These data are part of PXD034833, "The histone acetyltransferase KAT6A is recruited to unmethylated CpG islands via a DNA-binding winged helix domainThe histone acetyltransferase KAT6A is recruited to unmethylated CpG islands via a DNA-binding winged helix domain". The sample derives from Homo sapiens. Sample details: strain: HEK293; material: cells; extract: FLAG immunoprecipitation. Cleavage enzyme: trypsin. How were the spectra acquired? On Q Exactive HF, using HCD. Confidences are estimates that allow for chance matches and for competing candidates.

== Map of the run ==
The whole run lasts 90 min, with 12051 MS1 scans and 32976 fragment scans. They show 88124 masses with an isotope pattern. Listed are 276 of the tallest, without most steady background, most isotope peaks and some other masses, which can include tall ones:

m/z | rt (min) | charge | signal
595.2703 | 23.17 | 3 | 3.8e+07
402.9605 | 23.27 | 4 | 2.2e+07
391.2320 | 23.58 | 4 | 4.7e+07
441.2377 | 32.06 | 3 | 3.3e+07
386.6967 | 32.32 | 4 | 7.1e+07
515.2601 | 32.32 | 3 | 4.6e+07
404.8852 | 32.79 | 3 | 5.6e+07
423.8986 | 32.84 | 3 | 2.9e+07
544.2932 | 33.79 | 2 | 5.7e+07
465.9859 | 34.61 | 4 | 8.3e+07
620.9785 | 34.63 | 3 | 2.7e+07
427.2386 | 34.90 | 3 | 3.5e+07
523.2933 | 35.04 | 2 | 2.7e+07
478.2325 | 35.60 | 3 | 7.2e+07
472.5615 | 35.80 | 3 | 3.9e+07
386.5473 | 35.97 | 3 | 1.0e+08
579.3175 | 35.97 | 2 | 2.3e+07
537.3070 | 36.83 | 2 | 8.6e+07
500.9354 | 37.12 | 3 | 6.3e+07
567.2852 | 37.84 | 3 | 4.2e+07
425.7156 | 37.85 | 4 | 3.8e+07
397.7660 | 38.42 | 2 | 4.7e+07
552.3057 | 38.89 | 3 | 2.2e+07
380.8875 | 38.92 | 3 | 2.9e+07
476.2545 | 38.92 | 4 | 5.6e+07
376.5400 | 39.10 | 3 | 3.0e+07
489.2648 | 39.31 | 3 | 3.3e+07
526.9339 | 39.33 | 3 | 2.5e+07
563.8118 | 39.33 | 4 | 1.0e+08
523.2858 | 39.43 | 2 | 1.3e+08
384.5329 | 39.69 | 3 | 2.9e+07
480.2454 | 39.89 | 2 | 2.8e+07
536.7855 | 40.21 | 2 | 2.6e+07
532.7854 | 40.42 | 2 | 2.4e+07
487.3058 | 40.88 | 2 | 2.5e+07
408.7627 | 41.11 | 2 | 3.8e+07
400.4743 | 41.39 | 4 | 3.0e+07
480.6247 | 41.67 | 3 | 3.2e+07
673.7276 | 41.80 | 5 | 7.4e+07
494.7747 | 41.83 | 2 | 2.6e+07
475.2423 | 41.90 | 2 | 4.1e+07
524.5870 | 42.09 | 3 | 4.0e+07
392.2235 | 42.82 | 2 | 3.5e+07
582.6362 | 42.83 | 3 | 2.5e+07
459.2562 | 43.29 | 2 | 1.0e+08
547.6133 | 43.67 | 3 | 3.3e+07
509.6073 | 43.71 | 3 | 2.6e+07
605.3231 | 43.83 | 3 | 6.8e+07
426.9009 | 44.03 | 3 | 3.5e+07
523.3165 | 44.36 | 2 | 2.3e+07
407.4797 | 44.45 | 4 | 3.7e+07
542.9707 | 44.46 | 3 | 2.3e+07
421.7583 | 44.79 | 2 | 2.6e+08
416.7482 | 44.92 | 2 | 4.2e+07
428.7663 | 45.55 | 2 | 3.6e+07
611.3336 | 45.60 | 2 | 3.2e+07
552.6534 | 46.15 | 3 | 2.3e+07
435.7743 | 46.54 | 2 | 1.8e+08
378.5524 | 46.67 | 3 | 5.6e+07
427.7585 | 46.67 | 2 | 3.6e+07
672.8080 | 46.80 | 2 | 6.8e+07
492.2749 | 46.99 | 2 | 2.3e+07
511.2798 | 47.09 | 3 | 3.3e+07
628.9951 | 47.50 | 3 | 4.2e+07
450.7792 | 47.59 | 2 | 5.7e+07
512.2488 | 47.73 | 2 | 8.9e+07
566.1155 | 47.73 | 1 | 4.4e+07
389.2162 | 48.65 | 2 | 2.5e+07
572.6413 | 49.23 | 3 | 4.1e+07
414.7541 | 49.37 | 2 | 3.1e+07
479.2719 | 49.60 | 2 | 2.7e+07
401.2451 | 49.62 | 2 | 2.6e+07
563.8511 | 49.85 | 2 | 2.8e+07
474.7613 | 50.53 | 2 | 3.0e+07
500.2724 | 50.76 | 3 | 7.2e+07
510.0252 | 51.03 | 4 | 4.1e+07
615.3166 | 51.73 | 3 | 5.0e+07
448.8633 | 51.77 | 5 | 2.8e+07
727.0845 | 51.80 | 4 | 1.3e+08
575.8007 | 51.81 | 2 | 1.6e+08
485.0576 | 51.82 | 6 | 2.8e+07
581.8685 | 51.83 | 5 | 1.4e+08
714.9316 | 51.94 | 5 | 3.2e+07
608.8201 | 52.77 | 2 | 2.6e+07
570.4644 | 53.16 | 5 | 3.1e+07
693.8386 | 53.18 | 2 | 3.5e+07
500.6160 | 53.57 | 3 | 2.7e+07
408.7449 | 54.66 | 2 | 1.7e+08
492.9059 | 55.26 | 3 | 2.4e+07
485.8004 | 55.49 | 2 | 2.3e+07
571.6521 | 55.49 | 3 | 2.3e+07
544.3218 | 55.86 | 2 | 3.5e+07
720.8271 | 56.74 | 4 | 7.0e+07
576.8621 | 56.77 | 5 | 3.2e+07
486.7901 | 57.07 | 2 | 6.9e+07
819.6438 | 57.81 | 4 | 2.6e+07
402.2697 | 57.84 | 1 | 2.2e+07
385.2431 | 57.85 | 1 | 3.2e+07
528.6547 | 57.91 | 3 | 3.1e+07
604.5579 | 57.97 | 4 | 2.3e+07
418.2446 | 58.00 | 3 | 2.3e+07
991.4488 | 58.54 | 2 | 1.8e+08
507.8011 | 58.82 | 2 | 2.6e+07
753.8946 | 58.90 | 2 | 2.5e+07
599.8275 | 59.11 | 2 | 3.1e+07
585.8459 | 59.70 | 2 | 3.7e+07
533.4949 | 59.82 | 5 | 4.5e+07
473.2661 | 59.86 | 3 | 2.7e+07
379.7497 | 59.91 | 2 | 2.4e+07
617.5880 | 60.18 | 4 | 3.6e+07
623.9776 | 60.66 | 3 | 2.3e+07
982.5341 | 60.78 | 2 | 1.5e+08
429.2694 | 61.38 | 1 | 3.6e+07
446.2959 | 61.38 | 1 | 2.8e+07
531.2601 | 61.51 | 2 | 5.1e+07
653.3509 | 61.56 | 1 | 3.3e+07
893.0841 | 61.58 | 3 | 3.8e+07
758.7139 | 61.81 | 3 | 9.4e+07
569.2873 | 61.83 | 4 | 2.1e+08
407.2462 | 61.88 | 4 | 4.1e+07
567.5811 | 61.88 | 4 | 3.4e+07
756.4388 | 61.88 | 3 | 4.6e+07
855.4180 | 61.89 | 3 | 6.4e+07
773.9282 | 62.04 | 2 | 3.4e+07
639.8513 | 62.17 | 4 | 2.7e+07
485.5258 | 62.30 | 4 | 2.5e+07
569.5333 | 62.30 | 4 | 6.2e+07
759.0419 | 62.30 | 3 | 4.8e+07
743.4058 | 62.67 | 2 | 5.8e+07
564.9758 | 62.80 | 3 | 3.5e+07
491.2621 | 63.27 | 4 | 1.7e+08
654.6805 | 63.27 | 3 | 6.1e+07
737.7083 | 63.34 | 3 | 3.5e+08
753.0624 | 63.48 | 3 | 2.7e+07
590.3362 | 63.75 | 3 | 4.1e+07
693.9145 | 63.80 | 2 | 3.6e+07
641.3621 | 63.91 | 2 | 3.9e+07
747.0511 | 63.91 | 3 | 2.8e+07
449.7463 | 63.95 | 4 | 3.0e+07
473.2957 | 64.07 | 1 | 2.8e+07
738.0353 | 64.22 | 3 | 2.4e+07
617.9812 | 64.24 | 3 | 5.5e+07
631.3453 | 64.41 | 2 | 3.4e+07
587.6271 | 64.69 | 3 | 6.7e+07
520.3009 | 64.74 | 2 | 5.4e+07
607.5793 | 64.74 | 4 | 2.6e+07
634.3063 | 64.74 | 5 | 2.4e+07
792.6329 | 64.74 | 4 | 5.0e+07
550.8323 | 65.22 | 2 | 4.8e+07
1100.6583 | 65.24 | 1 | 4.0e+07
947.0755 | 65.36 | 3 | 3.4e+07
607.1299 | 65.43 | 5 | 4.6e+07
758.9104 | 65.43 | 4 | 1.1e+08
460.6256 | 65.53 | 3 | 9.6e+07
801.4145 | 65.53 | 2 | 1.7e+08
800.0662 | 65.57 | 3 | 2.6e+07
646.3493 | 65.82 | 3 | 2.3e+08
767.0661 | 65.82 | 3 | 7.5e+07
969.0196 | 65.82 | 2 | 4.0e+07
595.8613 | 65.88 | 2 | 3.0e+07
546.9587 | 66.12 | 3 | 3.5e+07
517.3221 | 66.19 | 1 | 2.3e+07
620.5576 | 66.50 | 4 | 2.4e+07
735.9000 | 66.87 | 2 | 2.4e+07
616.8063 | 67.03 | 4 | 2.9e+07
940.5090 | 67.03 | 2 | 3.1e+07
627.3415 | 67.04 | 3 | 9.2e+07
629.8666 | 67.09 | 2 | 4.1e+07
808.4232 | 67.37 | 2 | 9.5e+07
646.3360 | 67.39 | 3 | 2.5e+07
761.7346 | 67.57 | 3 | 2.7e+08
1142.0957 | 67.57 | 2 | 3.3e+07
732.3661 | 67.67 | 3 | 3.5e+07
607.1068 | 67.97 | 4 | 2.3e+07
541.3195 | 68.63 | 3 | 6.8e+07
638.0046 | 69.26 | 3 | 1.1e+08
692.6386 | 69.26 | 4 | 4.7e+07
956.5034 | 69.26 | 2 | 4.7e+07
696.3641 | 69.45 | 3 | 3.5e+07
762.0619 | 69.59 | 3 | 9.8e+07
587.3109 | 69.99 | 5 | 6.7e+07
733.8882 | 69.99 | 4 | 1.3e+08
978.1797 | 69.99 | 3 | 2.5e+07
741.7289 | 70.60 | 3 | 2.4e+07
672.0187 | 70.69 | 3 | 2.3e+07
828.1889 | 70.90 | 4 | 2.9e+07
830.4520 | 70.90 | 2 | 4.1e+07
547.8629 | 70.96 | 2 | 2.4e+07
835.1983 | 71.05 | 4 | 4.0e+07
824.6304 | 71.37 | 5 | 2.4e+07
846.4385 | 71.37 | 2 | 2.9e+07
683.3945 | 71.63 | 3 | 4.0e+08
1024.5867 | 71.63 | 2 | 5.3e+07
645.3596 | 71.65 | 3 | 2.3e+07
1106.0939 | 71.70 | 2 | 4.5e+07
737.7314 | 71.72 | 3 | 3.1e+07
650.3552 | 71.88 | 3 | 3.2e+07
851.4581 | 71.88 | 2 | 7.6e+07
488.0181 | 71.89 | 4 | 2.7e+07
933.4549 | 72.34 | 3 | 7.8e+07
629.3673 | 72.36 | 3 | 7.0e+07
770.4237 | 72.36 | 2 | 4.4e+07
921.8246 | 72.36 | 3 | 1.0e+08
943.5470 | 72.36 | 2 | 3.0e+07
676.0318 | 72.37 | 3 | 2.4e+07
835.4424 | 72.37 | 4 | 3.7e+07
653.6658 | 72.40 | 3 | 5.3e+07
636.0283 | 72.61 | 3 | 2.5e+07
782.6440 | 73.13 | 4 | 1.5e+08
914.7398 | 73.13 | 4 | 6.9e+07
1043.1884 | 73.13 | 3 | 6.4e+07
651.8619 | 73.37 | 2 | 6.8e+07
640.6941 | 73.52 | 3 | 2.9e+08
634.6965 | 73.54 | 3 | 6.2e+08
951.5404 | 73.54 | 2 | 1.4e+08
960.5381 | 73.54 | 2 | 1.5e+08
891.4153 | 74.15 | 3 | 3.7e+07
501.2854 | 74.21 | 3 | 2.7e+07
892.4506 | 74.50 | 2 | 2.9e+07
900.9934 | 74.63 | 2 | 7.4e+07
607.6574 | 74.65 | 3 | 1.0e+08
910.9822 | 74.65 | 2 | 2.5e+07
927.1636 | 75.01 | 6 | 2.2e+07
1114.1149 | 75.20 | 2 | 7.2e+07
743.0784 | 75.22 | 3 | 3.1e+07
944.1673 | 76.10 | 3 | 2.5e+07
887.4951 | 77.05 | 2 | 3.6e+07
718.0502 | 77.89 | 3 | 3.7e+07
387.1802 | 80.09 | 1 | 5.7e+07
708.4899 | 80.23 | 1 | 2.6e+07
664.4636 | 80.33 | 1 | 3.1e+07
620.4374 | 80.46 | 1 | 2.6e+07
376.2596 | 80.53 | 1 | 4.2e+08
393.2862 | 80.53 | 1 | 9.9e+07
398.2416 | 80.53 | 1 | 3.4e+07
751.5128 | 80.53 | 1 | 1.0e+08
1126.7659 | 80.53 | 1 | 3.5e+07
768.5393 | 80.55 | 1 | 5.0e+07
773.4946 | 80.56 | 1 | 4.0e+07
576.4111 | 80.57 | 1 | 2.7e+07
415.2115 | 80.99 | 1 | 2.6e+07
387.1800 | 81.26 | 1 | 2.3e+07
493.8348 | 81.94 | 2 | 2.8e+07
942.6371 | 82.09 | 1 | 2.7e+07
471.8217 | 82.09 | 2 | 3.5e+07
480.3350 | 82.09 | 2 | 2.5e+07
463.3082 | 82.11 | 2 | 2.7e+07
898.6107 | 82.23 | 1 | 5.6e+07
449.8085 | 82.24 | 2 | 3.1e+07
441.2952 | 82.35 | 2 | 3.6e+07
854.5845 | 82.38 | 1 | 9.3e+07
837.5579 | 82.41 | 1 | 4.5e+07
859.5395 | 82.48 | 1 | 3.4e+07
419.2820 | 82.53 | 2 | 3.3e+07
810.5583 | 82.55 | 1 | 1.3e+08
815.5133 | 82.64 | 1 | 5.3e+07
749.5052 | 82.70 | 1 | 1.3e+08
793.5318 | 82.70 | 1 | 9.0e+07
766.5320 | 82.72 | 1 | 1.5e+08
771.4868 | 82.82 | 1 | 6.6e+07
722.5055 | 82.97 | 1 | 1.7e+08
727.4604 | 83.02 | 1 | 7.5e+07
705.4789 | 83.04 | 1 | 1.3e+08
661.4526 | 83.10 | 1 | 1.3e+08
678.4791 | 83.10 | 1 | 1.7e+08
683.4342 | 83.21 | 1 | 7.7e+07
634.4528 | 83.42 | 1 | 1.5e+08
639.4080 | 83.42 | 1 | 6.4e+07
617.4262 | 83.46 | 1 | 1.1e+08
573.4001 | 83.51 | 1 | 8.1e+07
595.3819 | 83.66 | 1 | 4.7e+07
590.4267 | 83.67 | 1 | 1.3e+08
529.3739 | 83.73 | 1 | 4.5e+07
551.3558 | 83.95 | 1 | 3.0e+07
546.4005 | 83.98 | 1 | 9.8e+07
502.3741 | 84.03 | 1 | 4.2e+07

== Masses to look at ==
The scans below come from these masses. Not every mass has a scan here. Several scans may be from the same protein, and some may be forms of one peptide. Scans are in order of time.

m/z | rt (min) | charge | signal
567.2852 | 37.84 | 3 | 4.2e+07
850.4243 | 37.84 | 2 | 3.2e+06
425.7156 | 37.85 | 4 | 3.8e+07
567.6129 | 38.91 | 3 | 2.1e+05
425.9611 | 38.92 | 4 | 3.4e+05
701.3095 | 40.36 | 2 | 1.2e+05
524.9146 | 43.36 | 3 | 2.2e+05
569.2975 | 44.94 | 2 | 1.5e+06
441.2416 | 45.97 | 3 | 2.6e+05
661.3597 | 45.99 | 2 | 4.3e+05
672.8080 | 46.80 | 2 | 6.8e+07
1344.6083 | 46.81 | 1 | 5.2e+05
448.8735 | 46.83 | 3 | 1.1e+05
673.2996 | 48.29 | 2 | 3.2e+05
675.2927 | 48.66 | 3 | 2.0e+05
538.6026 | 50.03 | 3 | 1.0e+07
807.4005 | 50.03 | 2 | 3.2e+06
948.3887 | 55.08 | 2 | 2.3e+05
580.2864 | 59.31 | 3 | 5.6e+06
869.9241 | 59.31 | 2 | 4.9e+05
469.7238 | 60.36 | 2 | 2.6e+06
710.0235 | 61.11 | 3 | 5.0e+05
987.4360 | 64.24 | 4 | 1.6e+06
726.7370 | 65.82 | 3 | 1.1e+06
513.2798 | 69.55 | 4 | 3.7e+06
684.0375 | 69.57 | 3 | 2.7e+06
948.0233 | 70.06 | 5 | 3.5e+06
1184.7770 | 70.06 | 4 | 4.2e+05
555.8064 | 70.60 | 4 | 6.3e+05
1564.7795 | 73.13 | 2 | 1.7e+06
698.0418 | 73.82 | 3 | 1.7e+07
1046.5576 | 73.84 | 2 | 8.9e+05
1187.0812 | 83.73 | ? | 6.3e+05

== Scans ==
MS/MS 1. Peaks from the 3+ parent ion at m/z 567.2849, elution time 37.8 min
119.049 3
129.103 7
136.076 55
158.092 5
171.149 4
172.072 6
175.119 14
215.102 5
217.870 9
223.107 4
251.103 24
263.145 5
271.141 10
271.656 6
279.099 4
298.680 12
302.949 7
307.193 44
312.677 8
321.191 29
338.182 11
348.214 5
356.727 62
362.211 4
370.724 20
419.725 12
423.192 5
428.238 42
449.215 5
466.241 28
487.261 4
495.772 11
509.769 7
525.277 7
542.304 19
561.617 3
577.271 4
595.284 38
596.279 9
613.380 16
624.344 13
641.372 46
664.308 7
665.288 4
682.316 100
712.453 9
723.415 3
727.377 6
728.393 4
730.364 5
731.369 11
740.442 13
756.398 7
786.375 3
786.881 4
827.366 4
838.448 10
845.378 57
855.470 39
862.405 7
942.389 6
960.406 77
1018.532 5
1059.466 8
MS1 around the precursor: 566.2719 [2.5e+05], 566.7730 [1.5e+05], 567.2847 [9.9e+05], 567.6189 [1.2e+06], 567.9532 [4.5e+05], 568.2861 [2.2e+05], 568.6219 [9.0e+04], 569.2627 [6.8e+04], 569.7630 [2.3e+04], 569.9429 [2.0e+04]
Best candidate: KARGEVVDYSEQYR
Probability: 0.99
Annotated peaks: 136.076 is imm. Y, 158.092 is y1-NH3, 175.119 is y1, 215.102 is internal VD, 223.107 is internal YS-CO, 251.103 is internal YS, 263.145 is b5-NH3++, 271.656 is b5++, 279.099 is internal DY, 312.677 is b6-NH3++, 321.191 is b6++, 338.182 is y2, 362.211 is b7-NH3++, 370.724 is b7++, 419.725 is b8-NH3++, 423.192 is y6++, 428.238 is b8++, 449.215 is y3-NH3, 466.241 is y3, 509.769 is b9++, 525.277 is b5-NH3, 542.304 is b5, 577.271 is y4-H2O, 595.284 is y4, 613.380 is a6, 624.344 is b6-NH3, 641.372 is b6, 664.308 is y5-H2O, 665.288 is y5-NH3, 682.316 is y5, 723.415 is b7-NH3, 740.442 is b7, 786.375 is y13++, 786.881 is y13++ isotope, 827.366 is y6-H2O, 838.448 is b8-NH3, 845.378 is y6, 855.470 is b8, 942.389 is y7-H2O, 960.406 is y7, 1018.532 is b9, 1059.466 is y8

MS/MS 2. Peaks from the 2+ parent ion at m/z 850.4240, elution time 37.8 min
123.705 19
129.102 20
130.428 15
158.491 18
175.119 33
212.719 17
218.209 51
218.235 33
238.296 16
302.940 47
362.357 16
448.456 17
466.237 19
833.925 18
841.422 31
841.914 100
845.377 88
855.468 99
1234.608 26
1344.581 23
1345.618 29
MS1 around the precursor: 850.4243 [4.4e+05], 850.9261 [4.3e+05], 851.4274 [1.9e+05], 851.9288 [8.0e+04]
The same neutral mass as scan 1, at another charge and at about the same time. The peaks in common include scan 1's b8, y1, y3 and y6.
Best candidate: KARGEVVDYSEQYR
Probability: 0.90
Annotated peaks: 175.119 is y1, 466.237 is y3, 841.422 is parent-H2O++, 841.914 is parent-NH3++, 845.377 is y6, 855.468 is b8, 1234.608 is b11, 1345.618 is b12-NH3

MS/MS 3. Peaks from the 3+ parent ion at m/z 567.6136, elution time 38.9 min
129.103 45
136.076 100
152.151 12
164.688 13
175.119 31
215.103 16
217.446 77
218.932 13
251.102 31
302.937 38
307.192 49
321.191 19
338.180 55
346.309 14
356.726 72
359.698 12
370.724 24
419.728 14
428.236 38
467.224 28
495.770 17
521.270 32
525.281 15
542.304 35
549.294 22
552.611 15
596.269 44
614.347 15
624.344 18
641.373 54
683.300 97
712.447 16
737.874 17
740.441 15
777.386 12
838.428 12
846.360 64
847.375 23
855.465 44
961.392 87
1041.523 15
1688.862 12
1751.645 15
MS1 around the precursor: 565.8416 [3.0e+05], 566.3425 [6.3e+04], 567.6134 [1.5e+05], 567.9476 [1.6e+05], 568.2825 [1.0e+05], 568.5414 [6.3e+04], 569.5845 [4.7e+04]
Compared with scan 2, the neutral mass is about 0.99 Da heavier. Shared peaks include that scan's b8 and y1. Shifted by that mass: scan 2's y3 to 467.224, y6 to 846.360.
Best candidate: KARGEVVDYSEQ(deam)YR
Probability: 0.99
Annotated peaks: 136.076 is imm. Y, 175.119 is y1, 215.103 is internal VD, 251.102 is internal YS, 321.191 is b6++, 338.180 is y2, 370.724 is b7++, 419.728 is b8-NH3++, 428.236 is b8++, 467.224 is y3, 525.281 is b5-NH3, 542.304 is b5, 596.269 is y4, 624.344 is b6-NH3, 641.373 is b6, 683.300 is y5, 712.447 is a7, 740.441 is b7, 846.360 is y6, 855.465 is b8, 961.392 is y7

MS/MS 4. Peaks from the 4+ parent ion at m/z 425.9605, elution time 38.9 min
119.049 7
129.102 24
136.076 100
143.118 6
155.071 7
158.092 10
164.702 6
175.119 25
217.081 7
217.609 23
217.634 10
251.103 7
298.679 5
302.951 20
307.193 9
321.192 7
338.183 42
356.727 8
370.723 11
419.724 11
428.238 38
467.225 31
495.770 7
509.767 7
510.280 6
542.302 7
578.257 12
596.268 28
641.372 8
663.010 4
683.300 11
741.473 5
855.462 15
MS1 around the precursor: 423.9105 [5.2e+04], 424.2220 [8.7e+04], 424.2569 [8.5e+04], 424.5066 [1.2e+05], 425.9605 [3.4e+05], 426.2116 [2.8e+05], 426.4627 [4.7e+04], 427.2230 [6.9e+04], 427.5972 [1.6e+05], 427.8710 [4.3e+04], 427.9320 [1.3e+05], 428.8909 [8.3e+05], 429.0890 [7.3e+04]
The same neutral mass as scan 3, at another charge and at about the same time. Shared peaks include that scan's b7++, b8, b8++, y1, y2, y3, y4 and y5.
Best candidate: KARGEVVDYSEQ(deam)YR
Probability: 0.99
Annotated peaks: 136.076 is imm. Y, 158.092 is y1-NH3, 175.119 is y1, 217.081 is internal SE, 251.103 is internal YS, 321.192 is b6++, 338.183 is y2, 370.723 is b7++, 419.724 is b8-NH3++, 428.238 is b8++, 467.225 is y3, 509.767 is b9++, 542.302 is b5, 578.257 is y4-H2O, 596.268 is y4, 641.372 is b6, 683.300 is y5, 855.462 is b8

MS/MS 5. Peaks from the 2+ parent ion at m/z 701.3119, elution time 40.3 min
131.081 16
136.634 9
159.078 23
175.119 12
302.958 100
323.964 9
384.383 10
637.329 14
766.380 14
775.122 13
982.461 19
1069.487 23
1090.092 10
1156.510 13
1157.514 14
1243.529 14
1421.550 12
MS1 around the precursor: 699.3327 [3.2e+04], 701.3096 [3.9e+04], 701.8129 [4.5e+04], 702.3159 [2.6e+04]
Best candidate: SASSSSEEGYLER
Probability: 0.99
Annotated peaks: 131.081 is a2, 159.078 is b2, 175.119 is y1, 637.329 is y5, 766.380 is y6, 982.461 is y8, 1069.487 is y9, 1156.510 is y10, 1157.514 is y10 isotope, 1243.529 is y11

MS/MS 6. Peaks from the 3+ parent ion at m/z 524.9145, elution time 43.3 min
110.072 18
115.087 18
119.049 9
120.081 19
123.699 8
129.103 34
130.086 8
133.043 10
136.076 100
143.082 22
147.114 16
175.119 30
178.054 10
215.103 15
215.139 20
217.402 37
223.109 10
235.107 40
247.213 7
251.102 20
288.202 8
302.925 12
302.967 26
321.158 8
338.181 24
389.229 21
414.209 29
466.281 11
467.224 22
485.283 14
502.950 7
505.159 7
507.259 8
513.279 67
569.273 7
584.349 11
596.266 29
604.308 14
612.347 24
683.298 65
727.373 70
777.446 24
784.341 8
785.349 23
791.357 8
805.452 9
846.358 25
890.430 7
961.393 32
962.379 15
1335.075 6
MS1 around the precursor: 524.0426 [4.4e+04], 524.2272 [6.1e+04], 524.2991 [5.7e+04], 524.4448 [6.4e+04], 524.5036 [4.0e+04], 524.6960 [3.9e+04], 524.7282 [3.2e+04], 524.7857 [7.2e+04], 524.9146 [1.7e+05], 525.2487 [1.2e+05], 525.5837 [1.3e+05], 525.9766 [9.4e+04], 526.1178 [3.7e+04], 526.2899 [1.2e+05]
Against scan 4, the neutral mass is about 128.09 Da lighter. Shared peaks include scan 4's y1, y2, y3, y4 and y5. Moved by the same mass: that scan's b5 to 414.209 (b4 here), b6 to 513.279 (b5 here), b8 to 727.373 (b7 here).
Best candidate: ARGEVVDYSEQ(deam)YR
Probability: 0.99
Annotated peaks: 136.076 is imm. Y, 175.119 is y1, 215.103 is internal VD, 223.109 is internal YS-CO, 251.102 is internal YS, 321.158 is y2-NH3, 338.181 is y2, 414.209 is b4, 467.224 is y3, 485.283 is a5, 513.279 is b5, 584.349 is a6, 596.266 is y4, 612.347 is b6, 683.298 is y5, 727.373 is b7, 846.358 is y6, 890.430 is b8, 961.393 is y7

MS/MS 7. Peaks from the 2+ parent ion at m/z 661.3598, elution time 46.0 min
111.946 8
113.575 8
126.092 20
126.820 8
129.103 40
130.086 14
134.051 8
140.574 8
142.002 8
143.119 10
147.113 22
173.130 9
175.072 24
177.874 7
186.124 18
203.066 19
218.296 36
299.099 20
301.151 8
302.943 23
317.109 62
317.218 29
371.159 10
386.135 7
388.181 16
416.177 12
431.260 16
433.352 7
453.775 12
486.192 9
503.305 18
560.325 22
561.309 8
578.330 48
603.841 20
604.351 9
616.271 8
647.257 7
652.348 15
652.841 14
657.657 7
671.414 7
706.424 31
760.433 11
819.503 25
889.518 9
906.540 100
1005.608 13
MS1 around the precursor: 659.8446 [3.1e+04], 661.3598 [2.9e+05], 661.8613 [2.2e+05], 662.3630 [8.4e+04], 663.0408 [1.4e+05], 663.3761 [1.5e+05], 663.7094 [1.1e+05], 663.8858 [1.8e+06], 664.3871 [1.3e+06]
Best candidate: DSNVSLKFNK(ac)K
Probability: 0.99
Annotated peaks: 126.092 is imm. K(ac)-NH3, 129.103 is y1-H2O, 130.086 is y1-NH3, 143.119 is imm. K(ac), 147.113 is y1, 175.072 is a2, 203.066 is b2, 299.099 is b3-H2O, 301.151 is internal SNV, 317.109 is b3, 317.218 is y2, 388.181 is a4, 416.177 is b4, 431.260 is y3, 453.775 is y7++, 503.305 is y8++, 560.325 is y9++, 561.309 is y4-NH3, 578.330 is y4, 603.841 is y10++, 652.348 is parent-H2O++, 652.841 is parent-NH3++, 706.424 is y5, 819.503 is y6, 889.518 is y7-NH3, 906.540 is y7, 1005.608 is y8

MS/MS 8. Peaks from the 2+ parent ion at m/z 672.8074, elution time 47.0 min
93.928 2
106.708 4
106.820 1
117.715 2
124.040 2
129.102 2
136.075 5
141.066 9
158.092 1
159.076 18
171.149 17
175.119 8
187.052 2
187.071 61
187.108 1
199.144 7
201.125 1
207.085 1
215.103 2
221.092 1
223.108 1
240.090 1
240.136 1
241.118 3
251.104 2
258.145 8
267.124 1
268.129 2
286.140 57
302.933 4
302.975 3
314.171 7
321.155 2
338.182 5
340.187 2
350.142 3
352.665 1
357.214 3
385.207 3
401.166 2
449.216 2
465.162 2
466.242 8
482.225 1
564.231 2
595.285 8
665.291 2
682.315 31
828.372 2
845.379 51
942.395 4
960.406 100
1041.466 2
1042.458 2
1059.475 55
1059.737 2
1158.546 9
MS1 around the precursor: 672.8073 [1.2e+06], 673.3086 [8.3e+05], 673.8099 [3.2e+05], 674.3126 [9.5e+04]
Relative to scan 1, the neutral mass is about 355.23 Da lighter. Shared peaks include that scan's y1, y2, y3, y4, y5, y6, y7 and y8. Moved by the same mass: scan 1's b5 to 187.071 (b2 here), b6 to 286.140 (b3 here), b7 to 385.207 (b4 here).
Best candidate: GEVVDYSEQYR
Probability: 0.99
Annotated peaks: 136.075 is imm. Y, 158.092 is y1-NH3, 159.076 is a2, 171.149 is internal VV-CO, 175.119 is y1, 187.071 is b2, 187.108 is internal VD-CO, 199.144 is internal VV, 215.103 is internal VD, 223.108 is internal YS-CO, 251.104 is internal YS, 258.145 is a3, 268.129 is b3-H2O, 286.140 is b3, 314.171 is internal VVD, 321.155 is y2-NH3, 338.182 is y2, 357.214 is a4, 385.207 is b4, 449.216 is y3-NH3, 466.242 is y3, 482.225 is b5-H2O, 595.285 is y4, 665.291 is y5-NH3, 682.315 is y5, 845.379 is y6, 942.395 is y7-H2O, 960.406 is y7, 1041.466 is y8-H2O, 1059.475 is y8, 1158.546 is y9

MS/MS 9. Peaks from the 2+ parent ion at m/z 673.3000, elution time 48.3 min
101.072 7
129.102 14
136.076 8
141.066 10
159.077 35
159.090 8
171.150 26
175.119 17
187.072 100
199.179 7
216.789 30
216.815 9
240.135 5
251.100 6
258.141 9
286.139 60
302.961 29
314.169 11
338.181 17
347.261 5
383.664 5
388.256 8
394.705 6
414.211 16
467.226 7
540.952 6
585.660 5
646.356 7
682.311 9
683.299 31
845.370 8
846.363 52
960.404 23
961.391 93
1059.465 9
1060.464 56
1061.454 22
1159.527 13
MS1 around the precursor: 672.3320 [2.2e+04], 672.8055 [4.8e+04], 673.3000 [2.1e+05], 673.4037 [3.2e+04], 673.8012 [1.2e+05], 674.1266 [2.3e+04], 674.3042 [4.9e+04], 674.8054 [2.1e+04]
Compared with scan 8, this peptide measures about 0.99 Da heavier. Recurring here: that scan's b2, b3, y1 and y2. Moved by the same mass: that scan's y3 to 467.226, y5 to 683.299, y6 to 846.363, y7 to 961.391, y8 to 1060.464.
Best candidate: GEVVDYSEQ(deam)YR
Probability: 0.99
Annotated peaks: 136.076 is imm. Y, 159.077 is a2, 175.119 is y1, 187.072 is b2, 251.100 is internal YS, 258.141 is a3, 286.139 is b3, 314.169 is internal VVD, 338.181 is y2, 467.226 is y3, 683.299 is y5, 846.363 is y6, 961.391 is y7, 1060.464 is y8, 1159.527 is y9

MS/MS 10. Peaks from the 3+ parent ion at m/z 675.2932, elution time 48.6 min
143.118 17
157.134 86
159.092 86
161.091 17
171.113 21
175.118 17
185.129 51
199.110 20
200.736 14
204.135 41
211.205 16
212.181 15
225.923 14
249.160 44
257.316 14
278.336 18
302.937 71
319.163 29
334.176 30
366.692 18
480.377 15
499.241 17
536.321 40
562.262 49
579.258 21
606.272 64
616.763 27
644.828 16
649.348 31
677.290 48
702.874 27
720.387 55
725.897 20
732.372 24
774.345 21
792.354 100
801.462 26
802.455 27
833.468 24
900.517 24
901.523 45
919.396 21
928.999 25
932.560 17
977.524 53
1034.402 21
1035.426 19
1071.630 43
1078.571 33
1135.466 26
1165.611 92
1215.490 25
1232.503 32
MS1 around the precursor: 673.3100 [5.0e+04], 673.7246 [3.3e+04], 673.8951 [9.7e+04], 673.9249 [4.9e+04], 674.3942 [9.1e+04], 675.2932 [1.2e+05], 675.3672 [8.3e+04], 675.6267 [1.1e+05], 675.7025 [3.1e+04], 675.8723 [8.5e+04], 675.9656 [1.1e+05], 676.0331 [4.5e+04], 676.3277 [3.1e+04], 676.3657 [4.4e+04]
Best candidate: KSSTSDWPTDNQDGWDGK
Probability: 0.99
Annotated peaks: 159.092 is imm. W, 199.110 is b2-NH3, 204.135 is y2, 319.163 is y3, 562.262 is y5, 606.272 is b6, 616.763 is y11++, 677.290 is y6, 774.345 is b7-H2O, 792.354 is b7, 919.396 is y8, 1135.466 is y10, 1215.490 is y11-NH3

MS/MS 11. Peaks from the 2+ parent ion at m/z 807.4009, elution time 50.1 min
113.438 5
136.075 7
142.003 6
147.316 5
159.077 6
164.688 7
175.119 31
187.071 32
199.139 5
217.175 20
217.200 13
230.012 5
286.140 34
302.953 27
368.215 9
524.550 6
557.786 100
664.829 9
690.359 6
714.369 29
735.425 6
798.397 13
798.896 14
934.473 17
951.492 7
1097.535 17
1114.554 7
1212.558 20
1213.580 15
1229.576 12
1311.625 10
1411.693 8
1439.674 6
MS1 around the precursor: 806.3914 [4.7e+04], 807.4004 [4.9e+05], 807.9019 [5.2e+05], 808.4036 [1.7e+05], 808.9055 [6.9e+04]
Relative to scan 8, the neutral mass is about 269.19 Da heavier. The peaks in common include scan 8's b2, b3 and y1. Shifted by that mass: that scan's y3 to 735.425 (y5 here), y5 to 951.492 (y7 here), y6 to 1114.554 (y8 here), y7 to 1229.576 (y9 here).
Best candidate: GEVVDYSEQYRIR
Probability: 0.99
Annotated peaks: 136.075 is imm. Y, 159.077 is a2, 175.119 is y1, 187.071 is b2, 286.140 is b3, 557.786 is y8++, 664.829 is y10++, 714.369 is y11++, 735.425 is y5, 798.397 is parent-H2O++, 798.896 is parent-NH3++, 934.473 is y7-NH3, 951.492 is y7, 1097.535 is y8-NH3, 1114.554 is y8, 1212.558 is y9-NH3, 1229.576 is y9, 1311.625 is y10-NH3, 1439.674 is b12

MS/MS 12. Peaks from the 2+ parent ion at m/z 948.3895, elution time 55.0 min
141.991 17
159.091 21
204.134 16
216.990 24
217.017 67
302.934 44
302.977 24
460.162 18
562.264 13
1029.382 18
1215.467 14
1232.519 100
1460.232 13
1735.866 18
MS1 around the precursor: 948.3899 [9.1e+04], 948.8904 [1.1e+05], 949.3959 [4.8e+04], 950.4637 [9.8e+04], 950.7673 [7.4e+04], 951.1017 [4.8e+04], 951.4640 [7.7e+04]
Best candidate: SSTSDWPTDNQDGWDGK
Probability: 0.60
Annotated peaks: 159.091 is imm. W, 204.134 is y2, 460.162 is b5-H2O, 562.264 is y5, 1215.467 is y11-NH3, 1232.519 is y11

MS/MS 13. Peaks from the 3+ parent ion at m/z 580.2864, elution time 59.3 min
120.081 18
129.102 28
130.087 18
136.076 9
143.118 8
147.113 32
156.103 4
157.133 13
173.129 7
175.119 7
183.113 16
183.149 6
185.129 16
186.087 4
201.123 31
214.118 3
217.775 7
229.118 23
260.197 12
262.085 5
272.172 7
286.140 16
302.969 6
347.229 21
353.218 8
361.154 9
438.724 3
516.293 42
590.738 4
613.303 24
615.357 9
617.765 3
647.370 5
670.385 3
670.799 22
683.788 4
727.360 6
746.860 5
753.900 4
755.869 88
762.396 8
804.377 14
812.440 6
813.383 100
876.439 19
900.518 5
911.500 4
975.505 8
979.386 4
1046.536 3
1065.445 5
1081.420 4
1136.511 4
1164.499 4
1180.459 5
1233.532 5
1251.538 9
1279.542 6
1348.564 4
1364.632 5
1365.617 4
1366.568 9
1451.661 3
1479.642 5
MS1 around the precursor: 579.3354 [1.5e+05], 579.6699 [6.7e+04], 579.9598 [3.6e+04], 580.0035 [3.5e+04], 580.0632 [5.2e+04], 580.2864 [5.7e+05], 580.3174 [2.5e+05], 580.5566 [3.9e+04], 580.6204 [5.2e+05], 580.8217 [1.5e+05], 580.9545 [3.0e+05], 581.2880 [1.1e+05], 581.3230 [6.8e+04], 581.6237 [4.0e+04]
Best candidate: IDGLDFC(cam)RDSNVSLK
Probability: 0.99
Annotated peaks: 120.081 is imm. F, 129.102 is y1-H2O, 130.087 is y1-NH3, 147.113 is y1, 201.123 is a2, 214.118 is internal NV, 229.118 is b2, 260.197 is y2, 286.140 is b3, 347.229 is y3, 613.303 is y10++, 647.370 is y6, 727.360 is y12++, 746.860 is y13-H2O++, 755.869 is y13++, 762.396 is y7, 804.377 is y14-H2O++, 813.383 is y14++, 1451.661 is a13, 1479.642 is b13

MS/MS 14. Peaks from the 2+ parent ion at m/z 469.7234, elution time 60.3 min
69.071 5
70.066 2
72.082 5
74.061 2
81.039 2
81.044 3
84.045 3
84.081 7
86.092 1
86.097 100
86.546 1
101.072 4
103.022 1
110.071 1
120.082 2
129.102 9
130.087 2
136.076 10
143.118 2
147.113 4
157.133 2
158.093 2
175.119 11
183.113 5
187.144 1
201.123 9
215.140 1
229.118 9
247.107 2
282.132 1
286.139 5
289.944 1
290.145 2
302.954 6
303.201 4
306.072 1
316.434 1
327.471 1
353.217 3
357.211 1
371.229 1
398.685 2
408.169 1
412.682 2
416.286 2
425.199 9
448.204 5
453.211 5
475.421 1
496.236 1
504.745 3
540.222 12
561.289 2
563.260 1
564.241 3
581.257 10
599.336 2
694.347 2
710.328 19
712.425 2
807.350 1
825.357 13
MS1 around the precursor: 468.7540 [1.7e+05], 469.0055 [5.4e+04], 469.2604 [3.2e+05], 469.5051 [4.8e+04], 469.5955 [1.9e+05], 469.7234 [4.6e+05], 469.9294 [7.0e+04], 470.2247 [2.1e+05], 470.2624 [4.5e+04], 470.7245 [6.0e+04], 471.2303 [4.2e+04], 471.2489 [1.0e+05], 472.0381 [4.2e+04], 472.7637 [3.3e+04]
Best candidate: IDGLDFCR
Probability: 0.99
Annotated peaks: 86.097 is imm. L/I, 120.082 is imm. F, 158.093 is y1-NH3, 175.119 is y1, 201.123 is a2, 229.118 is b2, 286.139 is b3, 408.169 is y3-NH3, 425.199 is y3, 496.236 is b5-H2O, 540.222 is y4, 710.328 is y6, 807.350 is y7-H2O, 825.357 is y7

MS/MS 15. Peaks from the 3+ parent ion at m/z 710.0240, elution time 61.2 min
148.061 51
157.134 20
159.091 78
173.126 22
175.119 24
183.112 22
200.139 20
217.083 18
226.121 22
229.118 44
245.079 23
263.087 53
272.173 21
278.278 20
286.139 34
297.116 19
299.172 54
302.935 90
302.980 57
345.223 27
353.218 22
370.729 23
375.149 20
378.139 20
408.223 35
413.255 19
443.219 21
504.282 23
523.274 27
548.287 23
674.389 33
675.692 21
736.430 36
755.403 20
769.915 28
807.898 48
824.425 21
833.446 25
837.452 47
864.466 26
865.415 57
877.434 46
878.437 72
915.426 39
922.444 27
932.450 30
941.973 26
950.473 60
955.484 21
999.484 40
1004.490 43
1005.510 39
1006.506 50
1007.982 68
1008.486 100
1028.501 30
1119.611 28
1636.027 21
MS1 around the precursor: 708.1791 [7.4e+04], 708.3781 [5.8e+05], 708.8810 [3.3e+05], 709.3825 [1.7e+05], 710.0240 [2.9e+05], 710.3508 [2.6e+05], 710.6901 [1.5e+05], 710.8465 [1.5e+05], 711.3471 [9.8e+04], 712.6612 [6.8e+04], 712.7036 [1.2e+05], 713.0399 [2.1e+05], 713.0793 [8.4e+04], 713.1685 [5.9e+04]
Compared with scan 13, the neutral mass is about 389.21 Da heavier. Recurring here: that scan's b2 and b3. Shifted by that mass, divided by the ion's charge: scan 13's y3 to 736.430 (y6 here), y10++ to 807.898 (y13++ here), y13++ to 950.473 (y16++ here), y14++ to 1007.982 (y17++ here).
Best candidate: IDGLDFC(cam)RDSNVSLKFNK
Probability: 0.90
Annotated peaks: 229.118 is b2, 286.139 is b3, 408.223 is y3, 736.430 is y6, 807.898 is y13++, 865.415 is y14++, 941.973 is y16-NH3++, 950.473 is y16++, 999.484 is y17-NH3++, 1007.982 is y17++, 1008.486 is y17++ isotope

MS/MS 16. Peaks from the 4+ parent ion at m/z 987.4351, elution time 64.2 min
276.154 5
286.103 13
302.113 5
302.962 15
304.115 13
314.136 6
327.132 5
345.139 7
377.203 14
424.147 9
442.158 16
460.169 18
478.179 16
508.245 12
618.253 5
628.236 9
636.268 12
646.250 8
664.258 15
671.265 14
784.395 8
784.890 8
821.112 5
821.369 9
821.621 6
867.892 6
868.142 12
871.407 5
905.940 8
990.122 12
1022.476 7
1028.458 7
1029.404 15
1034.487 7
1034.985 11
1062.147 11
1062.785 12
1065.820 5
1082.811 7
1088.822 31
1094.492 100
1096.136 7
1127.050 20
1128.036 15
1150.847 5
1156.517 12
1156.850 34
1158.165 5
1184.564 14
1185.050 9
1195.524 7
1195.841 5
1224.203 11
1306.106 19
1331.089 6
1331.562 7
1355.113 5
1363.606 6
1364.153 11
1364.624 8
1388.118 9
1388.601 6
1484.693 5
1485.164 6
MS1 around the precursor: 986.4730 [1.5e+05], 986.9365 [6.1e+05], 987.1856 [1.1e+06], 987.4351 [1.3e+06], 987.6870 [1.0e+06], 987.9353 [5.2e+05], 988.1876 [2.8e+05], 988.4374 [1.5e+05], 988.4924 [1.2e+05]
Best candidate: SSTSDWPTDNQDGWDGKQENEERLFGSQEIMTEK with an M+2 precursor
Probability: 0.85
Alternatives: SSTSDWPTDN(deam)QDGWDGKQENEERLFGSQEIMTEK with an M+1 precursor, probability 0.10
Either deamidation, or the instrument picked a heavier isotope.
Annotated peaks for the first candidate: 276.154 is y2, 286.103 is internal TSD-H2O, 302.113 is internal DW, 304.115 is internal TSD, 314.136 is internal PTD, 345.139 is b4-H2O, 377.203 is y3, 460.169 is b5-H2O, 478.179 is b5, 508.245 is y4, 646.250 is b6-H2O, 664.258 is b6, 671.265 is internal PTDNQD, 784.395 is y13++, 905.940 is y15++, 990.122 is y25+++, 1022.476 is y9, 1028.458 is y26+++, 1034.487 is y17++, 1034.985 is y17++ isotope, 1062.147 is y27+++, 1094.492 is y28+++, 1127.050 is y19++, 1156.517 is y29+++, 1156.850 is y29+++ isotope, 1184.564 is y20++, 1306.106 is y22++, 1355.113 is y23-NH3++, 1363.606 is y23++, 1388.601 is b24++, 1484.693 is y25++

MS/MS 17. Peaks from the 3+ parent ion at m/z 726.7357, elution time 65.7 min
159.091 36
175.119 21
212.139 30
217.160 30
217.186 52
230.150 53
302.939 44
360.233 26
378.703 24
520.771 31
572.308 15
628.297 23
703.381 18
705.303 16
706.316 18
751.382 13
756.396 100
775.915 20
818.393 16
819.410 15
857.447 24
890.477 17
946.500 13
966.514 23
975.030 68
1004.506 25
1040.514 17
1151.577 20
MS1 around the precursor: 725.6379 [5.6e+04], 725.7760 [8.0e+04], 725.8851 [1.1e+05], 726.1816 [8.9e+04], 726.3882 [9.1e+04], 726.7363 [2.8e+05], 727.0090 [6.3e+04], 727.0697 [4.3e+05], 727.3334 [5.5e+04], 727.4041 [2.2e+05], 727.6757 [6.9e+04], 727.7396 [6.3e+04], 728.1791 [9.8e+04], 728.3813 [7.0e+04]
Best candidate: TKGLIDGLTKFFTPSPDGRK
Probability: 0.90
Annotated peaks: 212.139 is b2-H2O, 230.150 is b2, 360.233 is y3, 378.703 is y7++, 572.308 is y5, 703.381 is b13-NH3++, 756.396 is y7, 775.915 is y14++, 857.447 is y8, 946.500 is y17++, 966.514 is y18-NH3++, 975.030 is y18++, 1004.506 is y9, 1151.577 is y10

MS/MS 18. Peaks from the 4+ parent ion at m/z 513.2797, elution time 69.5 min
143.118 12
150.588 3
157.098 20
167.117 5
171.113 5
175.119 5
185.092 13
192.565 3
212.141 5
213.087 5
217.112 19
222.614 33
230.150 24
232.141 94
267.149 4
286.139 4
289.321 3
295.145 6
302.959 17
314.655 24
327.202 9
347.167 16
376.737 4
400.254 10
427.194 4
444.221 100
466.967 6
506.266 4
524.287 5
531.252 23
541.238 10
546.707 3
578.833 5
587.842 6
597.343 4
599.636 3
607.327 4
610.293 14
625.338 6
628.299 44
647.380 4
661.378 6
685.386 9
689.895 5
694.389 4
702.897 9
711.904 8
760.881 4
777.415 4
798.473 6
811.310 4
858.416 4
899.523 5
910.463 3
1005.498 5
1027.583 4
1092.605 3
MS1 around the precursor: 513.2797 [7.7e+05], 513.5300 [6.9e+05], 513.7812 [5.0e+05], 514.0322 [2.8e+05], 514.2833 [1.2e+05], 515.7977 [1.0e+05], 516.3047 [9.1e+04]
Against scan 17, this peptide measures about 128.10 Da lighter. Shared peaks include scan 17's b2. Moved by the same mass, divided by the ion's charge: that scan's y3 to 232.141 (y2 here), y5 to 444.221 (y4 here), y7 to 628.299 (y6 here), y7++ to 314.655 (y6++ here).
Best candidate: TKGLIDGLTKFFTPSPDGR
Probability: 0.99
Annotated peaks: 143.118 is internal GL-CO, 157.098 is internal PS-CO, 171.113 is internal GL, 175.119 is y1, 185.092 is internal PS, 212.141 is b2-H2O, 213.087 is internal PD, 222.614 is y4++, 230.150 is b2, 232.141 is y2, 267.149 is internal FF-CO, 286.139 is internal IDG, 295.145 is internal FF, 314.655 is y6++, 347.167 is y3, 400.254 is b4, 427.194 is y4-NH3, 444.221 is y4, 524.287 is internal TKFF, 531.252 is y5, 578.833 is b11-H2O++, 587.842 is b11++, 610.293 is y6-H2O, 628.299 is y6, 661.378 is b12++, 685.386 is b7, 702.897 is b13-H2O++, 711.904 is b13++, 760.881 is y14-NH3++, 798.473 is b8, 858.416 is y8-H2O, 899.523 is b9

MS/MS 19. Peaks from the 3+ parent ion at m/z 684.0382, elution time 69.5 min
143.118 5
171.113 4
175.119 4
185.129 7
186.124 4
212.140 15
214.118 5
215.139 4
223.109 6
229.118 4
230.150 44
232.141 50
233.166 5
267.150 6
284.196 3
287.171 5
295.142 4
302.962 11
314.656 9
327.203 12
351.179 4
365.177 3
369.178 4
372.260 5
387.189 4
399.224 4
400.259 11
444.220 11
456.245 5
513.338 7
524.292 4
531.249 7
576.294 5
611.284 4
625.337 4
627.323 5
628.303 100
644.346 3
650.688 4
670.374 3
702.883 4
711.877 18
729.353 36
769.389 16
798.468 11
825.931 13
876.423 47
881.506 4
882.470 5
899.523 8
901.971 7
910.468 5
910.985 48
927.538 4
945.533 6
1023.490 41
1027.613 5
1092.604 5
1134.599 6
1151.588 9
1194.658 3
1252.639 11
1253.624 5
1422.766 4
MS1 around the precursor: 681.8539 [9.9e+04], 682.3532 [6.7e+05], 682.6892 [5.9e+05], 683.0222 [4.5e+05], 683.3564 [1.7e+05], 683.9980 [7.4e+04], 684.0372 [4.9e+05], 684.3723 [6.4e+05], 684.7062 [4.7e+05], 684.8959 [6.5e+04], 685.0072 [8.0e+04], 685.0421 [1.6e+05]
Same neutral mass as scan 18, at another charge and at about the same time. Shared peaks include scan 18's b8, b9, y1, y2, y4, y5, y6 and y6++.
Best candidate: TKGLIDGLTKFFTPSPDGR
Probability: 0.99
Annotated peaks: 143.118 is internal GL-CO, 171.113 is internal GL, 175.119 is y1, 186.124 is internal KG, 212.140 is b2-H2O, 215.139 is internal LT, 229.118 is internal ID, 230.150 is b2, 232.141 is y2, 267.150 is internal FF-CO, 284.196 is internal GLI, 287.171 is b3, 295.142 is internal FF, 314.656 is y6++, 365.177 is y7++, 372.260 is a4, 387.189 is internal DGLT, 399.224 is internal GLID, 400.259 is b4, 444.220 is y4, 513.338 is b5, 531.249 is y5, 576.294 is y10++, 611.284 is y6-NH3, 628.303 is y6, 711.877 is y13++, 729.353 is y7, 769.389 is y14++, 798.468 is b8, 825.931 is y15++, 876.423 is y8, 881.506 is b9-H2O, 882.470 is y16++, 899.523 is b9, 901.971 is y17-H2O++, 910.985 is y17++, 1023.490 is y9, 1027.613 is b10, 1151.588 is y10, 1252.639 is y11

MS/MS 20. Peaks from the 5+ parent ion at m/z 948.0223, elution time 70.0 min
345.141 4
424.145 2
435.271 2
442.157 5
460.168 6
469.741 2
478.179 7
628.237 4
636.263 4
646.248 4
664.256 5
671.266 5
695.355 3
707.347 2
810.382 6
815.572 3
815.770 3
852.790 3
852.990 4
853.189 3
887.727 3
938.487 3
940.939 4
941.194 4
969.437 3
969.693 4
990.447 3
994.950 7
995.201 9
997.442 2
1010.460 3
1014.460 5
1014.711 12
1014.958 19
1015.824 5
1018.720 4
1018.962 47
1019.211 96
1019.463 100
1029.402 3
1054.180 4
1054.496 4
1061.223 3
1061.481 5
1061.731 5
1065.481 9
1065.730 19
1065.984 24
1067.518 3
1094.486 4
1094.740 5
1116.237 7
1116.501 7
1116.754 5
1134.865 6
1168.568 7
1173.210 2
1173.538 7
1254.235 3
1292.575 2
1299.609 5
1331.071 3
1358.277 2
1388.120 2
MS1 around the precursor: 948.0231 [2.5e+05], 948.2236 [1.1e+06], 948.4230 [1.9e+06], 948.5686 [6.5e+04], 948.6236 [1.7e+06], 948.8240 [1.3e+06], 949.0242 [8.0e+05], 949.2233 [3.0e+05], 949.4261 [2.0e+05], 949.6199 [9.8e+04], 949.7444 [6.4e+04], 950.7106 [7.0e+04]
Best candidate: SSTSDWPTDNQDGWDGKQENEERLFGSQEIMTEKDMELFR
Probability: 0.90
Annotated peaks: 345.141 is b4-H2O, 435.271 is y3, 460.168 is b5-H2O, 469.741 is y7++, 478.179 is b5, 636.263 is a6, 646.248 is b6-H2O, 664.256 is b6, 695.355 is y5, 810.382 is y6, 938.487 is y7, 1067.518 is y8, 1134.865 is y28+++, 1168.568 is y9, 1173.210 is y29+++, 1173.538 is y29+++ isotope, 1299.609 is y10, 1358.277 is y34+++

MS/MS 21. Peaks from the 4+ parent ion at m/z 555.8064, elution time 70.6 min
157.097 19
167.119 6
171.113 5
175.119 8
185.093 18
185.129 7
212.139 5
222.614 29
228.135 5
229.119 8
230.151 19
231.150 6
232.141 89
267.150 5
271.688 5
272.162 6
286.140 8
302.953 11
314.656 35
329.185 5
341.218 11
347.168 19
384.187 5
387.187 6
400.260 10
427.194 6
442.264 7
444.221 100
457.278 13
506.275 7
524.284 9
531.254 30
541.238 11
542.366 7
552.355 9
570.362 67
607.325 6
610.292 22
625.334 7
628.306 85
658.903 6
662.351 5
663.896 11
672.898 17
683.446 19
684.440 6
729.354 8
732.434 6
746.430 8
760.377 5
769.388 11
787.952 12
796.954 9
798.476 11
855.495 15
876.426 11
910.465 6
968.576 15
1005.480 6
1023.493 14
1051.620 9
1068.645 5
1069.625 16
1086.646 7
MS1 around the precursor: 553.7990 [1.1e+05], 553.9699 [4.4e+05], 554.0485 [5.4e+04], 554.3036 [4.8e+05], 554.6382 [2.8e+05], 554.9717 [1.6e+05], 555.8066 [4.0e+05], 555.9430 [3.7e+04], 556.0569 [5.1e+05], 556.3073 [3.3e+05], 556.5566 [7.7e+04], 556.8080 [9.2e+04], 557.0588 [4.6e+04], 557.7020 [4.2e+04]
Relative to scan 19, the neutral mass is about 170.10 Da heavier. The peaks in common include scan 19's y4, y5, y6, y6++, y7, y8, y9 and y14++. Moved by the same mass: scan 19's b2 to 400.260 (b3 here), b3 to 457.278 (b4 here), b4 to 570.362 (b5 here), b5 to 683.446 (b6 here), b8 to 968.576 (b9 here).
Best candidate: KTK(ac)GLIDGLTKFFTPSPDGR
Probability: 0.60
Alternatives: (ac)-KTKGLIDGLTKFFTPSPDGR, probability 0.30; K(ac)TKGLIDGLTKFFTPSPDGR, probability 0.10
The site of the modification is ambiguous.
Annotated peaks for the first candidate: 157.097 is internal PS-CO, 171.113 is internal GL, 175.119 is y1, 185.093 is internal PS, 212.139 is b2-H2O, 222.614 is y4++, 228.135 is internal K(ac)G, 229.119 is internal ID, 230.151 is b2, 232.141 is y2, 272.162 is internal TK(ac), 286.140 is internal IDG, 314.656 is y6++, 329.185 is internal TK(ac)G, 341.218 is internal K(ac)GL, 347.168 is y3, 387.187 is internal DGLT, 400.260 is b3, 427.194 is y4-NH3, 442.264 is internal TK(ac)GL, 444.221 is y4, 457.278 is b4, 524.284 is internal TKFF, 531.254 is y5, 542.366 is a5, 552.355 is b5-H2O, 570.362 is b5, 610.292 is y6-H2O, 628.306 is y6, 663.896 is b12-H2O++, 672.898 is b12++, 683.446 is b6, 729.354 is y7, 746.430 is b13++, 760.377 is y14-H2O++, 769.388 is y14++, 787.952 is b14-H2O++, 796.954 is b14++, 798.476 is b7, 855.495 is b8, 876.426 is y8, 968.576 is b9, 1005.480 is y9-H2O, 1023.493 is y9, 1051.620 is b10-H2O, 1069.625 is b10

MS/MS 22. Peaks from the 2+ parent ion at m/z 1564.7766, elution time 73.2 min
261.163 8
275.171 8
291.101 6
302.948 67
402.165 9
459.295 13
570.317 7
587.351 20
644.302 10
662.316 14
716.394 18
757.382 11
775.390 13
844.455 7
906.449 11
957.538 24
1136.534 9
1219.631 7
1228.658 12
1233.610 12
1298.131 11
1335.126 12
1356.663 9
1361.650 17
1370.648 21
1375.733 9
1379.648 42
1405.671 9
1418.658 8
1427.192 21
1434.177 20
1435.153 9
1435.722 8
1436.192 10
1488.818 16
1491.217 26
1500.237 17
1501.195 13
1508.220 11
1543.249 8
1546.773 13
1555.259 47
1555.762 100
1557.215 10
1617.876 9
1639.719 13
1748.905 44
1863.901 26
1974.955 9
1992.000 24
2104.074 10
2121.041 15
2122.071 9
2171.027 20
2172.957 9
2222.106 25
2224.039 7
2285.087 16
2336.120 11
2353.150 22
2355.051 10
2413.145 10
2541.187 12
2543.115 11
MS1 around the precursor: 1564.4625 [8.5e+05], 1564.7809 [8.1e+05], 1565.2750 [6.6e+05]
Best candidate: LFGSQEIMTEKDMELFRDIQEQALQK with an M+1 precursor
Probability: 0.99
Annotated peaks: 261.163 is b2, 275.171 is y2, 459.295 is y4, 570.317 is y5-NH3, 587.351 is y5, 644.302 is b6-H2O, 662.316 is b6, 716.394 is y6, 757.382 is b7-H2O, 775.390 is b7, 844.455 is y7, 906.449 is b8, 957.538 is y8, 1136.534 is b10, 1228.658 is y10, 1233.610 is y20++, 1298.131 is y21++, 1335.126 is b22++, 1361.650 is b12-H2O, 1370.648 is b23++, 1375.733 is y11, 1379.648 is b12, 1405.671 is y23++, 1418.658 is b24-NH3++, 1427.192 is b24++, 1434.177 is y24++, 1488.818 is y12, 1491.217 is b25++, 1555.259 is parent-H2O++, 1555.762 is parent-NH3++, 1617.876 is y13, 1639.719 is b14, 1748.905 is y14, 1863.901 is y15, 1992.000 is y16, 2104.074 is y17-NH3, 2121.041 is y17, 2171.027 is b18, 2222.106 is y18, 2336.120 is y19-NH3, 2353.150 is y19, 2541.187 is b21

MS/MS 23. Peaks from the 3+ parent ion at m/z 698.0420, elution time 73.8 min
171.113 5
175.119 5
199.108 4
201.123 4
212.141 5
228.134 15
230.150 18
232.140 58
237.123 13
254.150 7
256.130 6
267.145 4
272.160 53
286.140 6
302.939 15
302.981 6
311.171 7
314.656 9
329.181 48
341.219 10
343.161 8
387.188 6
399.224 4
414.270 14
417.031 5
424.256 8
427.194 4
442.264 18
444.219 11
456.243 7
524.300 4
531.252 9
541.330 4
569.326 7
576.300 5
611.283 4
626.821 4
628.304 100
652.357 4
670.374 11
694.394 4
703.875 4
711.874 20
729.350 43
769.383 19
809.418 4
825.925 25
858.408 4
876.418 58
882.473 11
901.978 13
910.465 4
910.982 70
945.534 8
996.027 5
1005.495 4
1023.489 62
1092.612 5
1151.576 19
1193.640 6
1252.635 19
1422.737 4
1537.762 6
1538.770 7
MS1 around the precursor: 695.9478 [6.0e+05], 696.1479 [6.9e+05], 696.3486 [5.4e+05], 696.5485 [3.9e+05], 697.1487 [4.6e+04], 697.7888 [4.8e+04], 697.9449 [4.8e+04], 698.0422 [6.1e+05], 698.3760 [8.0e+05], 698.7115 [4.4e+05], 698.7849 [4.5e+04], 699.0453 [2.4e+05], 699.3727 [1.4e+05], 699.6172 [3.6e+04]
Relative to scan 19, the neutral mass is about 42.01 Da heavier. Recurring here: that scan's y10, y10++, y11, y13++, y14++, y15++, y16++ and y17++. Shifted by that mass: that scan's b2 to 272.160, b3 to 329.181, b4 to 442.264.
Best candidate: TK(ac)GLIDGLTKFFTPSPDGR
Probability: 0.98
Annotated peaks: 171.113 is internal GL, 175.119 is y1, 199.108 is internal TP, 212.141 is internal TK-H2O, 228.134 is internal K(ac)G, 230.150 is internal TK, 232.140 is y2, 254.150 is b2-H2O, 272.160 is b2, 286.140 is internal IDG, 311.171 is b3-H2O, 314.656 is y6++, 329.181 is b3, 341.219 is internal K(ac)GL, 387.188 is internal DGLT, 399.224 is internal GLID, 414.270 is a4, 424.256 is b4-H2O, 427.194 is y4-NH3, 442.264 is b4, 444.219 is y4, 531.252 is y5, 576.300 is y10++, 611.283 is y6-NH3, 626.821 is y11++, 628.304 is y6, 652.357 is b6-H2O, 670.374 is b6, 711.874 is y13++, 729.350 is y7, 769.383 is y14++, 825.925 is y15++, 858.408 is y8-H2O, 876.418 is y8, 882.473 is y16++, 901.978 is y17-H2O++, 910.982 is y17++, 996.027 is y18++, 1023.489 is y9, 1151.576 is y10, 1252.635 is y11, 1422.737 is y13, 1537.762 is y14, 1538.770 is y14 isotope

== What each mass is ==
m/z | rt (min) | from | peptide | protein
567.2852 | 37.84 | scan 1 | KARGEVVDYSEQYR | KAT6A
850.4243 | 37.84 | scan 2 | KARGEVVDYSEQYR | KAT6A
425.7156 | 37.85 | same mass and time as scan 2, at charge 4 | KARGEVVDYSEQYR | KAT6A
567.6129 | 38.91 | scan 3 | KARGEVVDYSEQ(deam)YR | KAT6A
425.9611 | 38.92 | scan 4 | KARGEVVDYSEQ(deam)YR | KAT6A
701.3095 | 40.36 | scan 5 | SASSSSEEGYLER | KAT6A
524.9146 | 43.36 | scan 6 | ARGEVVDYSEQ(deam)YR | KAT6A
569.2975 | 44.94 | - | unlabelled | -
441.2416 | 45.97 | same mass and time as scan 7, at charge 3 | DSNVSLKFNK(ac)K | KAT6A
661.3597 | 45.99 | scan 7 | DSNVSLKFNK(ac)K | KAT6A
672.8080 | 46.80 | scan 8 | GEVVDYSEQYR | KAT6A
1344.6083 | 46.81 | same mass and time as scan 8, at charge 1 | GEVVDYSEQYR | KAT6A
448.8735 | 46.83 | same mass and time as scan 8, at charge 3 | GEVVDYSEQYR | KAT6A
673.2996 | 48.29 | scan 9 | GEVVDYSEQ(deam)YR | KAT6A
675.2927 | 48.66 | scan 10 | KSSTSDWPTDNQDGWDGK | KAT6A
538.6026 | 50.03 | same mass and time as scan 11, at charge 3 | GEVVDYSEQYRIR | KAT6A
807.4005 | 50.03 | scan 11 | GEVVDYSEQYRIR | KAT6A
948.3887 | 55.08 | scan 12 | SSTSDWPTDNQDGWDGK (uncertain) | KAT6A, if the peptide is right
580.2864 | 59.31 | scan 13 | IDGLDFC(cam)RDSNVSLK | KAT6A
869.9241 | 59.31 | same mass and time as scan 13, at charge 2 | IDGLDFC(cam)RDSNVSLK | KAT6A
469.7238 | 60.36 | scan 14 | IDGLDFCR | KAT6A
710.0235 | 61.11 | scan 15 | IDGLDFC(cam)RDSNVSLKFNK | KAT6A
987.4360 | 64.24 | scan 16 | SSTSDWPTDNQDGWDGKQENEERLFGSQEIMTEK with an M+2 precursor | KAT6A
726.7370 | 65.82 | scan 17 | TKGLIDGLTKFFTPSPDGRK | KAT6A
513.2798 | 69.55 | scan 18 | TKGLIDGLTKFFTPSPDGR | KAT6A (or a close relative)
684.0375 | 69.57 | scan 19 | TKGLIDGLTKFFTPSPDGR | KAT6A (or a close relative)
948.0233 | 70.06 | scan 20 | SSTSDWPTDNQDGWDGKQENEERLFGSQEIMTEKDMELFR | KAT6A
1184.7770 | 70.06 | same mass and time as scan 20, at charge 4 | SSTSDWPTDNQDGWDGKQENEERLFGSQEIMTEKDMELFR | KAT6A
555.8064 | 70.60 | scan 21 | KTK(ac)GLIDGLTKFFTPSPDGR (site uncertain) | KAT6A (or a close relative)
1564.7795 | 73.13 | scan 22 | LFGSQEIMTEKDMELFRDIQEQALQK with an M+1 precursor | KAT6A
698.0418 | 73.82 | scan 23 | TK(ac)GLIDGLTKFFTPSPDGR | KAT6A (or a close relative)
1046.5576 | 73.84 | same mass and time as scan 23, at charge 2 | TK(ac)GLIDGLTKFFTPSPDGR | KAT6A (or a close relative)
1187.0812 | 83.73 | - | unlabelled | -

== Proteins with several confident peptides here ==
- Scans 1, 2, 3, 4, 5, 6, 7, 8, 9, 10, 11, 13, 14, 15, 16, 17, 18, 19, 20, 21, 22 and 23: 16 peptides of Histone acetyltransferase KAT6A (KAT6A, Q92794). These scans cover residues 374-440 and 446-495 of its 2004 residues. 2 of the peptides could also come from a close relative. Scan 12 may belong here too.